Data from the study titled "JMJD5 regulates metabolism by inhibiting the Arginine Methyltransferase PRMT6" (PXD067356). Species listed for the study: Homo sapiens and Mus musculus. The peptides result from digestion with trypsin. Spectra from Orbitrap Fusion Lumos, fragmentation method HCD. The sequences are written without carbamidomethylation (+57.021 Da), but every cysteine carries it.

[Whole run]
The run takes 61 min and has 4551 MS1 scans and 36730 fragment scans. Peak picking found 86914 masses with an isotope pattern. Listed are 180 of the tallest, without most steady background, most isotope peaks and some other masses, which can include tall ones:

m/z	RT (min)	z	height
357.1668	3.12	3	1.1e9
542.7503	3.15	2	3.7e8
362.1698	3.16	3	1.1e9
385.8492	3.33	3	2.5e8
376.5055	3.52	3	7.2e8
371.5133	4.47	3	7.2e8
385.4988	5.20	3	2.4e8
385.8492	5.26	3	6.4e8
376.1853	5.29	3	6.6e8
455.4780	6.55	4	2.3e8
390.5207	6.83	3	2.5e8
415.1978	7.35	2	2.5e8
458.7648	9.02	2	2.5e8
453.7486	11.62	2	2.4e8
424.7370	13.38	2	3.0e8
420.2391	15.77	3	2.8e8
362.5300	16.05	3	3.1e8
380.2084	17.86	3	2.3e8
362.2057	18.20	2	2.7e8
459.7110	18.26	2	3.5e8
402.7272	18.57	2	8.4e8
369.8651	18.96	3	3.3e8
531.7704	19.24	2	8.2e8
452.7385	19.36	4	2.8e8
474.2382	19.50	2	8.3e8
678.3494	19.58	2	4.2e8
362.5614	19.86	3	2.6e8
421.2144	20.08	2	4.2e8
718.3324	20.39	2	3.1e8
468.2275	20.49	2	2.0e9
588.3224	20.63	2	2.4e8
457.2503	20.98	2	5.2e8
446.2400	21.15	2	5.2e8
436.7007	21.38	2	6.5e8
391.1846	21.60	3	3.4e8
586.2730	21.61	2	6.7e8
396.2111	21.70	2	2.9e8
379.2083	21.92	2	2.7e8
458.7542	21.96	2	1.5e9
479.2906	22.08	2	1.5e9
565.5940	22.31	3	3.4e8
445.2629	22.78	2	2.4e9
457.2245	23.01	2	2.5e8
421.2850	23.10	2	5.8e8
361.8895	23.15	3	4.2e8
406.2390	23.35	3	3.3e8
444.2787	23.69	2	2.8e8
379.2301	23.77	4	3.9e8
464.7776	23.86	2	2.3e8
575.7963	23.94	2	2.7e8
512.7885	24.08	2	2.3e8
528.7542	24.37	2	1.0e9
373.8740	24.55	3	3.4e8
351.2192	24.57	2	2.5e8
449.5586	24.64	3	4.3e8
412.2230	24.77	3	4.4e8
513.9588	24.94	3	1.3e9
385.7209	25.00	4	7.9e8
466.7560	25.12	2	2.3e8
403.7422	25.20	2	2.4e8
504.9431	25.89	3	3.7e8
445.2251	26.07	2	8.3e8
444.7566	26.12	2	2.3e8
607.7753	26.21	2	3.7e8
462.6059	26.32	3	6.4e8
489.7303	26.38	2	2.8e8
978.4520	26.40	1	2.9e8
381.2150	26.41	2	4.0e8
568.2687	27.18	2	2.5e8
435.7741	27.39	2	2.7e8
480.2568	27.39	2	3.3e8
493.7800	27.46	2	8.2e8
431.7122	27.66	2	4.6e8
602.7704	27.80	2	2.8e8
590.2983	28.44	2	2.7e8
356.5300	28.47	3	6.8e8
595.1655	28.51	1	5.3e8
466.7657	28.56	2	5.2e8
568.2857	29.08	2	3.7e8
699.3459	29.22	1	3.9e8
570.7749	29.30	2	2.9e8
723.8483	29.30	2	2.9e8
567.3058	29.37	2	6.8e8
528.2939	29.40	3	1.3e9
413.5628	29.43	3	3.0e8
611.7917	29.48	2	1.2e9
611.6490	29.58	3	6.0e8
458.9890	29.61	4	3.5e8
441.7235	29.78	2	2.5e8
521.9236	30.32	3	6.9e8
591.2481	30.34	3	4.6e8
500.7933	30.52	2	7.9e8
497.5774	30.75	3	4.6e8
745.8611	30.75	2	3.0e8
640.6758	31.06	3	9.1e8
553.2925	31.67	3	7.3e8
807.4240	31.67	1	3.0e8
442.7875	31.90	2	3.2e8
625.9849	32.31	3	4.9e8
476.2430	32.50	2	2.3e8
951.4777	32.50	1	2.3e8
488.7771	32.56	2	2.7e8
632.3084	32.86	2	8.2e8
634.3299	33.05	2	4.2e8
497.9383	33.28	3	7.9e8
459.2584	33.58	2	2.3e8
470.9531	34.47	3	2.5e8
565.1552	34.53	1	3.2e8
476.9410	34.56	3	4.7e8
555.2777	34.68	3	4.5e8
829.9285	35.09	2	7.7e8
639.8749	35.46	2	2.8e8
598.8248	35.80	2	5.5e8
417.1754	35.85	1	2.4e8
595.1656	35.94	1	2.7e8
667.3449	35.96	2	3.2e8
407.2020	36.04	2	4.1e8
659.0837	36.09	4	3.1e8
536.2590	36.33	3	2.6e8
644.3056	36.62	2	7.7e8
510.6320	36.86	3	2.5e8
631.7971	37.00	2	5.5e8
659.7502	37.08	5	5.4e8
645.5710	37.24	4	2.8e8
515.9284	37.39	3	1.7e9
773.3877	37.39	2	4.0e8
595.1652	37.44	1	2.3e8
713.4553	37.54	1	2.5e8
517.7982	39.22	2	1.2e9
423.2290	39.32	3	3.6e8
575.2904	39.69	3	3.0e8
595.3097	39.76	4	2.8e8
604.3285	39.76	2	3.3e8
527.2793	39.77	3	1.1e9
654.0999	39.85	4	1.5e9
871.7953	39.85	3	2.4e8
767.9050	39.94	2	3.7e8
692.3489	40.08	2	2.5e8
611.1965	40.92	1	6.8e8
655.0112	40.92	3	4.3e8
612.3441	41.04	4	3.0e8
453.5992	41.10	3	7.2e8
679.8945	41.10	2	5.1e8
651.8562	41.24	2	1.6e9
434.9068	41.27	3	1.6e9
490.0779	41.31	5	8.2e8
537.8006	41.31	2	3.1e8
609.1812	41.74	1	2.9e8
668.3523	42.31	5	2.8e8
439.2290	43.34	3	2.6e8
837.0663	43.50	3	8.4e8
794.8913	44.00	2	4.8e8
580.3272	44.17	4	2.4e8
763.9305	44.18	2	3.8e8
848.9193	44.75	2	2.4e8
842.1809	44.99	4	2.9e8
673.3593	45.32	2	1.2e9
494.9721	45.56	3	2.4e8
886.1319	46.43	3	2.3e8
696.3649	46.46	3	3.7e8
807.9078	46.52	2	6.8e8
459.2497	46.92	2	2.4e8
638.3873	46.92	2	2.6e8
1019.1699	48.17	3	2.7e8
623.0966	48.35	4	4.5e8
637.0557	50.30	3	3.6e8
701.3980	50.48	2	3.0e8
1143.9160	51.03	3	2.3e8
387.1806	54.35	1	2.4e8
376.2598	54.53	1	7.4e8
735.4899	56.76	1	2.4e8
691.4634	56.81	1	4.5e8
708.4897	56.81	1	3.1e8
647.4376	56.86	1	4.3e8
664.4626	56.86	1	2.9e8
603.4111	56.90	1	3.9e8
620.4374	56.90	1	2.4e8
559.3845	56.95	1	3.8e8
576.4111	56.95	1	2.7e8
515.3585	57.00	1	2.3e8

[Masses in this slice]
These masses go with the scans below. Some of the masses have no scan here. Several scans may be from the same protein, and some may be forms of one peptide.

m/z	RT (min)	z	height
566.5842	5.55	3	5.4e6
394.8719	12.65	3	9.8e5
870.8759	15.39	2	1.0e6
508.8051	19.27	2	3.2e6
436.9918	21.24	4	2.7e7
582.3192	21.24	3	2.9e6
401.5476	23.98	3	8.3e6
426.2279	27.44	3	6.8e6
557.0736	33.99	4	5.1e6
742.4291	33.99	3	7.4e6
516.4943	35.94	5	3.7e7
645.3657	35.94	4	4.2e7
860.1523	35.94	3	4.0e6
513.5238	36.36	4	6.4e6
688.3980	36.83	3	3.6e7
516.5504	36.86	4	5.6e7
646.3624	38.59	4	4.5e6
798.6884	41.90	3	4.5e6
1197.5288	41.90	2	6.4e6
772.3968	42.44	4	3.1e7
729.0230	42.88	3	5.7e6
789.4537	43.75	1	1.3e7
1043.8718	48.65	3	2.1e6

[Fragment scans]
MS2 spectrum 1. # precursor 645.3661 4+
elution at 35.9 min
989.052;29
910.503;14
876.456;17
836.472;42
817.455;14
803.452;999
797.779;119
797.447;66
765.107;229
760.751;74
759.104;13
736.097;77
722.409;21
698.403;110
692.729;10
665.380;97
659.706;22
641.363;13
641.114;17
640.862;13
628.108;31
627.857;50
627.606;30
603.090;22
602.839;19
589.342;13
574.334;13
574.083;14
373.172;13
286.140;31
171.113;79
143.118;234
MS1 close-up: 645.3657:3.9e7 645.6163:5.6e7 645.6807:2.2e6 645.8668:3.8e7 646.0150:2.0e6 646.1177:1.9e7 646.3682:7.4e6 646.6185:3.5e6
Match: AVDSLVPIGRGQRELIIGDRQTGK, probability 90%
Explained peaks: 589.342 y5 | 665.380 y18³⁺ | 698.403 y19³⁺ | 736.097 y20³⁺ | 765.107 y21³⁺ | 574.083 y21⁴⁺ | 803.452 y22³⁺ | 602.839 y22⁴⁺ | 836.472 y23³⁺ | 627.606 y23⁴⁺ | 171.113 b2 | 286.140 b3 | 373.172 b4 | 989.052 y18-NH3²⁺ | 143.118 a2 | 640.862 precursor-H2O⁴⁺ | 641.114 precursor-NH3⁴⁺ | 574.334 y21⁴⁺+i | 603.090 y22⁴⁺+i | 627.857 y23⁴⁺+i | 628.108 y23⁴⁺+2i | 641.363 precursor-NH3⁴⁺+i

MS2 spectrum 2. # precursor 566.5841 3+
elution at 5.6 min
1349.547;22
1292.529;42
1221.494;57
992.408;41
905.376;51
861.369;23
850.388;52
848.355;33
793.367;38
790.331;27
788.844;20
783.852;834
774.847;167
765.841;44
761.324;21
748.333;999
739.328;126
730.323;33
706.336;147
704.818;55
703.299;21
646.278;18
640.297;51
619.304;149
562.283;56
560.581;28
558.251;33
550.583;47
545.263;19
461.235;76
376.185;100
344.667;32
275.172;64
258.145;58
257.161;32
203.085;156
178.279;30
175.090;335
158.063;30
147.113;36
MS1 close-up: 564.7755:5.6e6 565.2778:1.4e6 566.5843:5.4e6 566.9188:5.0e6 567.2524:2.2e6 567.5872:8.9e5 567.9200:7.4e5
Match: MASEREGSGSSGTGEQK, probability 99%
Explained peaks: 147.113 y1 | 275.172 y2 | 461.235 y4 | 562.283 y5 | 619.304 y6 | 706.336 y7 | 793.367 y8 | 850.388 y9 | 640.297 y13²⁺ | 704.818 y14²⁺ | 748.333 y15²⁺ | 783.852 y16²⁺ | 203.085 b2 | 761.324 b7 | 848.355 b8 | 905.376 b9 | 992.408 b10 | 257.161 y2-H2O | 258.145 y2-NH3 | 344.667 y7-H2O²⁺ | 739.328 y15-H2O²⁺ | 774.847 y16-H2O²⁺ | 175.090 a2 | 560.581 precursor-H2O³⁺

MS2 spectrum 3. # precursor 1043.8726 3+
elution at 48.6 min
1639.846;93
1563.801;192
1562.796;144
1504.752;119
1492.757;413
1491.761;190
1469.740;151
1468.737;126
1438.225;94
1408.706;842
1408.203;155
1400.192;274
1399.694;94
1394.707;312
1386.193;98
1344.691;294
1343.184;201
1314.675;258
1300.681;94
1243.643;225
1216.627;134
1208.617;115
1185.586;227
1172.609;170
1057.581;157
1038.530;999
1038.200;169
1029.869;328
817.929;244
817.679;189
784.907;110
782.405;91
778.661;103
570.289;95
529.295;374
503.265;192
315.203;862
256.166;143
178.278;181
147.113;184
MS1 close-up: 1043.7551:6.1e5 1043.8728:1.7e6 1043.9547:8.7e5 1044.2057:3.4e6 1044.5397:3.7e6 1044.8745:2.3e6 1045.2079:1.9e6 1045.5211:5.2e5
Match: [Carbamyl]-VLENAEGARTTPSVVAFTADGERLVGMPAK, probability 30%
Explained peaks: 147.113 y1 | 315.203 y3 | 503.265 y5 | 1057.581 y10 | 529.295 y10²⁺ | 1172.609 y11 | 1243.643 y12 | 1344.691 y13 | 1491.761 y14 | 1562.796 y15 | 256.166 b2 | 570.289 b5 | 1185.586 b11 | 1468.737 b14 | 1408.203 b27²⁺ | 1399.694 b27-NH3²⁺ | 1038.200 precursor-NH3³⁺ | 1400.192 b27-NH3²⁺+i | 1469.740 b14+i | 1563.801 y15+i

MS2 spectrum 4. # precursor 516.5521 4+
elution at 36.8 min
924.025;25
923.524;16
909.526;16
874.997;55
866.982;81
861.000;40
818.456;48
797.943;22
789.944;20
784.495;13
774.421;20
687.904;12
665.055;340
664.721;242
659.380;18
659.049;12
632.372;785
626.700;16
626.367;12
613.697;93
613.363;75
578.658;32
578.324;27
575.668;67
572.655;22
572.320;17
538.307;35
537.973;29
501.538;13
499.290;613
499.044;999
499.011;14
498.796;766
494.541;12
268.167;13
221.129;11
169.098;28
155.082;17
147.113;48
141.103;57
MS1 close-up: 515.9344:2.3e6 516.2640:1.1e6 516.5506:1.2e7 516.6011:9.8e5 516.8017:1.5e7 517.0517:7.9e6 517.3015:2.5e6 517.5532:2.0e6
Match: APGIIPRISVREPMQTGIK, probability 90%
Explained peaks: 147.113 y1 | 774.421 y7 | 537.973 y14³⁺ | 575.668 y15³⁺ | 613.363 y16³⁺ | 632.372 y17³⁺ | 664.721 y18³⁺ | 498.796 y18⁴⁺ | 169.098 b2 | 797.943 y14-NH3²⁺ | 141.103 a2 | 268.167 internal PGI | 499.044 y18⁴⁺+i | 499.290 y18⁴⁺+2i | 538.307 y14³⁺+i | 613.697 y16³⁺+i | 665.055 y18³⁺+i

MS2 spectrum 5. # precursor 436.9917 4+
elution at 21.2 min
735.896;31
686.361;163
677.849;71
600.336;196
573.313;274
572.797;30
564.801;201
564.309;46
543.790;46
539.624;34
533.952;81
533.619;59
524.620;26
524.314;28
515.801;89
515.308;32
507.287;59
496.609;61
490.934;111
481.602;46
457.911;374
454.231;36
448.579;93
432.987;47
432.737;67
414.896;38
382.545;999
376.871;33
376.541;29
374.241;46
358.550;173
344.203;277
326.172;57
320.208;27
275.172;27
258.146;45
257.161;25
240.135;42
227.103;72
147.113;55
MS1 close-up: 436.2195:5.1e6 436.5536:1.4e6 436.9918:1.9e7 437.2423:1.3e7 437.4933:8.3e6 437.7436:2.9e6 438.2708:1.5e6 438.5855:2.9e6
Match: RLIGRRYDDPEVQK, probability 90%
Explained peaks: 147.113 y1 | 275.172 y2 | 374.241 y3 | 600.336 y5 | 515.801 b8²⁺ | 344.203 b8³⁺ | 573.313 b9²⁺ | 382.545 b9³⁺ | 414.896 b10³⁺ | 686.361 b11²⁺ | 457.911 b11³⁺ | 735.896 b12²⁺ | 490.934 b12³⁺ | 533.619 b13³⁺ | 257.161 y2-H2O | 258.146 y2-NH3 | 507.287 b8-NH3²⁺ | 564.309 b9-H2O²⁺ | 564.801 b9-NH3²⁺ | 677.849 b11-NH3²⁺ | 432.737 precursor-NH3⁴⁺ | 227.103 internal PE | 326.172 internal PEV | 454.231 internal PEVQ | 432.987 precursor-NH3⁴⁺+i | 533.952 b13³⁺+i

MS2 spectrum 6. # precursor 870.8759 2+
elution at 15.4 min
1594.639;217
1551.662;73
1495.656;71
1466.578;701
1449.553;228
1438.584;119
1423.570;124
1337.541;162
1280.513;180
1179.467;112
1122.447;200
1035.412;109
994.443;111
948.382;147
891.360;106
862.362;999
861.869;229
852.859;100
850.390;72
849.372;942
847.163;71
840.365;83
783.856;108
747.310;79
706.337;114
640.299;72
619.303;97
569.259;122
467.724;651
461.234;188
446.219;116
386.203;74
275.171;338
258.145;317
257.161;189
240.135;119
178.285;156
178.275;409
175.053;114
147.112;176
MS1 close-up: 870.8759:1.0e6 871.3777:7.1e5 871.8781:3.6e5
Against scan 2, the neutral mass is about 43.01 Da heavier. Recurring here: that scan's y1, y2, y4, y6, y7, y9, y13²⁺ and y16²⁺. Shifted by that mass: scan 2's b8 to 891.360, b9 to 948.382, b10 to 1035.412.
Match: [Carbamyl]-MASEREGSGSSGTGEQK, probability 90%
Explained peaks: 147.112 y1 | 275.171 y2 | 461.234 y4 | 619.303 y6 | 706.337 y7 | 850.390 y9 | 994.443 y11 | 640.299 y13²⁺ | 1495.656 y15 | 783.856 y16²⁺ | 175.053 b1 | 747.310 b6 | 891.360 b8 | 948.382 b9 | 1035.412 b10 | 1122.447 b11 | 1179.467 b12 | 1280.513 b13 | 1337.541 b14 | 1466.578 b15 | 1594.639 b16 | 257.161 y2-H2O | 258.145 y2-NH3 | 386.203 y3-H2O | 1449.553 b15-NH3 | 1438.584 a15 | 861.869 precursor-H2O²⁺ | 862.362 precursor-NH3²⁺

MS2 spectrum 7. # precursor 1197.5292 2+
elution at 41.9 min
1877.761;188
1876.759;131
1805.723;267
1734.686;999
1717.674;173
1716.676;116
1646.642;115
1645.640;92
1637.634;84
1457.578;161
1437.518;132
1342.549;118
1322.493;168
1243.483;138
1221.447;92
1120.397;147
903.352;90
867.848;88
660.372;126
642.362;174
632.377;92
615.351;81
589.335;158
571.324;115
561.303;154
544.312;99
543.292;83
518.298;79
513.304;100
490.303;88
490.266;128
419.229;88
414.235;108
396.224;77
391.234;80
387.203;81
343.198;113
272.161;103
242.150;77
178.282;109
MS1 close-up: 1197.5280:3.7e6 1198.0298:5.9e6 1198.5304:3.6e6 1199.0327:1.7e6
Match: VFTGLAAPSLDTTGCCNHVDGMA, probability 90%
Explained peaks: 903.352 y8 | 1120.397 y10 | 1221.447 y11 | 1322.493 y12 | 1437.518 y13 | 1637.634 y15 | 1734.686 y16 | 867.848 y16²⁺ | 1805.723 y17 | 1876.759 y18 | 518.298 b5 | 589.335 b6 | 660.372 b7 | 1716.676 y16-H2O | 1717.674 y16-NH3 | 387.203 b4-H2O | 571.324 b6-H2O | 642.362 b7-H2O | 490.303 a5 | 632.377 a7 | 242.150 internal GLA | 272.161 internal TGL | 343.198 internal TGLA | 419.229 internal FTGL | 1877.761 y18+i

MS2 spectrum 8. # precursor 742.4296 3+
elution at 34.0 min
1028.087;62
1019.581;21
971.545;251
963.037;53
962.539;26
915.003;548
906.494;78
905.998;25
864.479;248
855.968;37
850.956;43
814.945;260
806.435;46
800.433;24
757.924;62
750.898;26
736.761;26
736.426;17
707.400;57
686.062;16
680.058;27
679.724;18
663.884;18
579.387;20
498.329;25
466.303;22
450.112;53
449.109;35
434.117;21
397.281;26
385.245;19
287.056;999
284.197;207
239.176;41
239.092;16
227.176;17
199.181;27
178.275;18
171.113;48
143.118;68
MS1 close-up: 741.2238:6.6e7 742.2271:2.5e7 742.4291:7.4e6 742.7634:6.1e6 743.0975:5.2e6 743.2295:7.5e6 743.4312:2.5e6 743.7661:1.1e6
Match: GLLLTVNTSSQNGRPGRTLIK, probability 90%
Explained peaks: 663.884 y12²⁺ | 707.400 y13²⁺ | 757.924 y14²⁺ | 814.945 y15²⁺ | 864.479 y16²⁺ | 915.003 y17²⁺ | 971.545 y18²⁺ | 1028.087 y19²⁺ | 171.113 b2 | 284.197 b3 | 397.281 b4 | 498.329 b5 | 806.435 y15-NH3²⁺ | 855.968 y16-NH3²⁺ | 905.998 y17-H2O²⁺ | 906.494 y17-NH3²⁺ | 962.539 y18-H2O²⁺ | 963.037 y18-NH3²⁺ | 1019.581 y19-NH3²⁺ | 579.387 b6-H2O | 143.118 a2 | 736.426 precursor-H2O³⁺ | 736.761 precursor-NH3³⁺ | 199.181 internal LL-CO | 227.176 internal LL

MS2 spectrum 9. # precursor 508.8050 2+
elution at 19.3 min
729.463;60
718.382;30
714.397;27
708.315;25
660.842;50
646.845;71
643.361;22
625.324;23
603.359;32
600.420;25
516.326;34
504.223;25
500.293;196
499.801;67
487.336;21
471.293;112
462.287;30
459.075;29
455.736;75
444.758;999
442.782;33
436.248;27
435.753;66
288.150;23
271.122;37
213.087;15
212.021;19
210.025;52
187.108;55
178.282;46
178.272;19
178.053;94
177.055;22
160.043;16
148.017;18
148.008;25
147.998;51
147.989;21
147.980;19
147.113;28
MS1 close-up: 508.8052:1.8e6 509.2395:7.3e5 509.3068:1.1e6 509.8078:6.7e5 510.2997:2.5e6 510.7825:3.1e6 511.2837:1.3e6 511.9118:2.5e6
Match: MRELLARK, probability 99%
Explained peaks: 147.113 y1 | 487.336 y4 | 600.420 y5 | 729.463 y6 | 288.150 b2 | 643.361 b5 | 714.397 b6 | 435.753 b7²⁺ | 271.122 b2-NH3 | 499.801 precursor-H2O²⁺ | 500.293 precursor-NH3²⁺

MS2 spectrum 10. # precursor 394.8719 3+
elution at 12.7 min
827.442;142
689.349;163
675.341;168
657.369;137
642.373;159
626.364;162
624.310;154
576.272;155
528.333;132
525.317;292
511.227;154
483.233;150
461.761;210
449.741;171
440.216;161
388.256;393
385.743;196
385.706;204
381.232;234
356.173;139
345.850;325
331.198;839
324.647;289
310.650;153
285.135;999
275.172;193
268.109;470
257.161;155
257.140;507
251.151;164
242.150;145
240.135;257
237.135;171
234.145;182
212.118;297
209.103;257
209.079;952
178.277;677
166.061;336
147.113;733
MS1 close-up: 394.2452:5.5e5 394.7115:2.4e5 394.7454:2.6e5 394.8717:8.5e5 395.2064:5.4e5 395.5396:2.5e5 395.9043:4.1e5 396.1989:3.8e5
Match: FHASNTHLQK, probability 99%
Explained peaks: 147.113 y1 | 275.172 y2 | 388.256 y3 | 525.317 y4 | 626.364 y5 | 827.442 y7 | 449.741 y8²⁺ | 345.850 y9³⁺ | 285.135 b2 | 356.173 b3 | 257.161 y2-H2O | 257.140 a2

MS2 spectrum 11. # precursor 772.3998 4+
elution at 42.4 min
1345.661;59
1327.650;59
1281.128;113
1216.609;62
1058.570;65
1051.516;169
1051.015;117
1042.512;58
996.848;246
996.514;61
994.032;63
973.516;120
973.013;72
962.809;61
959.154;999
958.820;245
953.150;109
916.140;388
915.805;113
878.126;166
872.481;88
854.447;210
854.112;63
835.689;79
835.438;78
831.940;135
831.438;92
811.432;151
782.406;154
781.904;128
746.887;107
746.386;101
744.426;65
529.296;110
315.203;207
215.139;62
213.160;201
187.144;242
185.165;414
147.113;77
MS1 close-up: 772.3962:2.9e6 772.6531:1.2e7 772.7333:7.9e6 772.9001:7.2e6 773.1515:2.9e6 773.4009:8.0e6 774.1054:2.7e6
Match: VLENAEGARTTPSVVAFTADGERLVGMPAK, probability 90%
Explained peaks: 147.113 y1 | 315.203 y3 | 529.296 y10²⁺ | 746.386 y14²⁺ | 781.904 y15²⁺ | 831.438 y16²⁺ | 973.013 y19²⁺ | 854.112 y25³⁺ | 915.805 y27³⁺ | 958.820 y28³⁺ | 996.514 y29³⁺ | 213.160 b2 | 185.165 a2 | 746.887 y14²⁺+i | 782.406 y15²⁺+i | 831.940 y16²⁺+i | 973.516 y19²⁺+i

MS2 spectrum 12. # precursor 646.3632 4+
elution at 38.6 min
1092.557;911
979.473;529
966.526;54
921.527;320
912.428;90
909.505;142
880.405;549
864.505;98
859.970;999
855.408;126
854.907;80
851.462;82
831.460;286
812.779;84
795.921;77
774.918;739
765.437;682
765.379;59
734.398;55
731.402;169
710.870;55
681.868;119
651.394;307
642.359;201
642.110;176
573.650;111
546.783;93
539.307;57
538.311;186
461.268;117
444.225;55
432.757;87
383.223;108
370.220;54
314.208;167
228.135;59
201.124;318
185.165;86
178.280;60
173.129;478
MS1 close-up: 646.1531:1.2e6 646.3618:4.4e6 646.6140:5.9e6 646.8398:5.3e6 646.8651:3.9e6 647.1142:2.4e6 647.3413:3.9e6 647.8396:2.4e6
Match: [Carbamyl]-GIRPAINVGLSVSRVGSAAQTRAMK, probability 35%
Explained peaks: 734.398 y6 | 681.868 y13²⁺ | 731.402 y14²⁺ | 774.918 y15²⁺ | 831.460 y16²⁺ | 859.970 y17²⁺ | 573.650 y17³⁺ | 909.505 y18²⁺ | 966.526 y19²⁺ | 370.220 b3 | 538.311 b5 | 651.394 b6 | 765.437 b7 | 383.223 b7²⁺ | 864.505 b8 | 432.757 b8²⁺ | 921.527 b9 | 461.268 b9²⁺ | 812.779 b24³⁺ | 851.462 y17-NH3²⁺ | 642.110 precursor-NH3⁴⁺ | 173.129 internal LS-CO | 201.124 internal LS | 228.135 internal IN | 642.359 precursor-NH3⁴⁺+i

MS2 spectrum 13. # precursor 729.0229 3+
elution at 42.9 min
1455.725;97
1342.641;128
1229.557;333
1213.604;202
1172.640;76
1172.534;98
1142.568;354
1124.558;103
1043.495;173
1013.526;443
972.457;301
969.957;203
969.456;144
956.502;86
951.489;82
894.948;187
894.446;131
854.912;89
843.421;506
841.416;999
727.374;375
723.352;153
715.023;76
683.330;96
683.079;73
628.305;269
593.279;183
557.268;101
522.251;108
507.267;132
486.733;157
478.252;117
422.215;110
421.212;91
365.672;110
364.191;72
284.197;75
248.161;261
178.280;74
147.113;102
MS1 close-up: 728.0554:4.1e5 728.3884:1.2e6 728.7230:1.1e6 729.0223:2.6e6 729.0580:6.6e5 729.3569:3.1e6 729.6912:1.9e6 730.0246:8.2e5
Match: [Carbamyl]-ERVEAVNMAEGIIHDTETK, probability 65%
Explained peaks: 147.113 y1 | 248.161 y2 | 478.252 y4 | 593.279 y5 | 365.672 y6²⁺ | 843.421 y7 | 422.215 y7²⁺ | 956.502 y8 | 1013.526 y9 | 507.267 y9²⁺ | 1142.568 y10 | 1213.604 y11 | 557.268 b4 | 628.305 b5 | 727.374 b6 | 364.191 b6²⁺ | 841.416 b7 | 421.212 b7²⁺ | 972.457 b8 | 486.733 b8²⁺ | 1043.495 b9 | 522.251 b9²⁺ | 1172.534 b10 | 1229.557 b11 | 1342.641 b12 | 1455.725 b13 | 969.456 b17²⁺ | 1124.558 y10-H2O | 723.352 precursor-NH3³⁺ | 284.197 internal GII | 969.957 b17²⁺+i

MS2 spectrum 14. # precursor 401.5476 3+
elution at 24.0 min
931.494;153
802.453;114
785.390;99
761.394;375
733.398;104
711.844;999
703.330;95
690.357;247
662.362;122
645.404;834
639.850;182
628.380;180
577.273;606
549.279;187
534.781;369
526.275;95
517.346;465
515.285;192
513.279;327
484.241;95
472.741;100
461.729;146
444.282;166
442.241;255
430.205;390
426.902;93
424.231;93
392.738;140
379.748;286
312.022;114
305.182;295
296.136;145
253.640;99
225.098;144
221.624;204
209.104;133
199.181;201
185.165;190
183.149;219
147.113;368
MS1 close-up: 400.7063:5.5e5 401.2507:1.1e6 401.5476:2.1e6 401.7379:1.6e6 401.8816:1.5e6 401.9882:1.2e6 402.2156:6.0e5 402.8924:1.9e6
Match: [Carbamyl]-TREFLAHSAK, probability 50%
Explained peaks: 147.113 y1 | 305.182 y3 | 442.241 y4 | 221.624 y4²⁺ | 513.279 y5 | 430.205 b3 | 577.273 b4 | 690.357 b5 | 761.394 b6 | 424.231 y4-H2O | 484.241 b8-H2O²⁺ | 549.279 a4 | 662.362 a5 | 733.398 a6 | 296.136 internal AHS

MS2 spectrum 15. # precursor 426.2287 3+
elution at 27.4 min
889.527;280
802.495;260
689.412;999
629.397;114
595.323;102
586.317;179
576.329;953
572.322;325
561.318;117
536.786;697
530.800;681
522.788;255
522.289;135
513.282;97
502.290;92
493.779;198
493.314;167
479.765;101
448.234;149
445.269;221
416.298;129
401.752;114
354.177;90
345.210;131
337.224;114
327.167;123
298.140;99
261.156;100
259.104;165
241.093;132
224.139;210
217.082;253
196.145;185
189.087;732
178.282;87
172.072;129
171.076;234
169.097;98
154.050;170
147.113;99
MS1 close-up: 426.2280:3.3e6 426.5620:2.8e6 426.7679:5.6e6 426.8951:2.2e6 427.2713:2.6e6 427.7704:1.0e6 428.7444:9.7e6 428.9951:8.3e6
Match: SEGNSLICLRK, probability 99%
Explained peaks: 147.113 y1 | 416.298 y3 | 576.329 y4 | 689.412 y5 | 345.210 y5²⁺ | 802.495 y6 | 401.752 y6²⁺ | 889.527 y7 | 445.269 y7²⁺ | 502.290 y8²⁺ | 530.800 y9²⁺ | 595.323 y10²⁺ | 217.082 b2 | 493.779 y8-NH3²⁺ | 522.289 y9-NH3²⁺ | 586.317 y10-H2O²⁺ | 189.087 a2 | 172.072 internal GN | 241.093 internal GNS-H2O | 259.104 internal GNS

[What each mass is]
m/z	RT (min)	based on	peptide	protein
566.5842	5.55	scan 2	MASEREGSGSSGTGEQK	HSPA9
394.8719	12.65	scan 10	FHASNTHLQK	ATP5F1A
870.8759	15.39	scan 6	[Carbamyl]-MASEREGSGSSGTGEQK	HSPA9
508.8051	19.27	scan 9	MRELLARK	HSPA9
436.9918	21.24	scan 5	RLIGRRYDDPEVQK	HSPA9
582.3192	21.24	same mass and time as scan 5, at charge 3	RLIGRRYDDPEVQK	HSPA9
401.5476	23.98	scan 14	[Carbamyl]-TREFLAHSAK (uncertain)	THOC3, if the peptide is right
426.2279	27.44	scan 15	SEGNSLICLRK	WDCP
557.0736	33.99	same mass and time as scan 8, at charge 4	GLLLTVNTSSQNGRPGRTLIK	WDCP
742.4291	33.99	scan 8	GLLLTVNTSSQNGRPGRTLIK	WDCP
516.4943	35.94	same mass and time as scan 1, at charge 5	AVDSLVPIGRGQRELIIGDRQTGK	ATP5F1A
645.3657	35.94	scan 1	AVDSLVPIGRGQRELIIGDRQTGK	ATP5F1A
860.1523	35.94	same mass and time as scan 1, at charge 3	AVDSLVPIGRGQRELIIGDRQTGK	ATP5F1A
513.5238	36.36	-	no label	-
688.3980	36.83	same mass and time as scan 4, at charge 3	APGIIPRISVREPMQTGIK	ATP5F1A
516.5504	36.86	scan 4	APGIIPRISVREPMQTGIK	ATP5F1A
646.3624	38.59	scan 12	[Carbamyl]-GIRPAINVGLSVSRVGSAAQTRAMK (only a guess)	ATP5F1A, if the peptide is right
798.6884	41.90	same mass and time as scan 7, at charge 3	VFTGLAAPSLDTTGCCNHVDGMA	WDCP
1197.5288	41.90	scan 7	VFTGLAAPSLDTTGCCNHVDGMA	WDCP
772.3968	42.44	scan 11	VLENAEGARTTPSVVAFTADGERLVGMPAK	HSPA9
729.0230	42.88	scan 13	[Carbamyl]-ERVEAVNMAEGIIHDTETK (uncertain)	HSPA9, if the peptide is right
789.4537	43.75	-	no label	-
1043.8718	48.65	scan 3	[Carbamyl]-VLENAEGARTTPSVVAFTADGERLVGMPAK (only a guess)	HSPA9, if the peptide is right

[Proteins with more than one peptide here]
- Scans 1, 4 and 10: 3 peptides of ATP synthase F(1) complex subunit alpha, mitochondrial (ATP5F1A, P25705). These scans cover residues 36-45 and 176-218 of its 553 residues. Scan 12 may belong here too.
- Scans 2, 5, 6, 9 and 11: 4 peptides of Stress-70 protein, mitochondrial (HSPA9, P38646). These scans cover residues 77-106, 122-135, 618-625 and 655-671 of its 679 residues. Scans 3 and 13 may belong here too.
- Scans 7, 8 and 15: 3 peptides of WD repeat and coiled-coil-containing protein (WDCP, Q9H6R7). These scans cover residues 295-305, 477-497 and 699-721 of its 721 residues.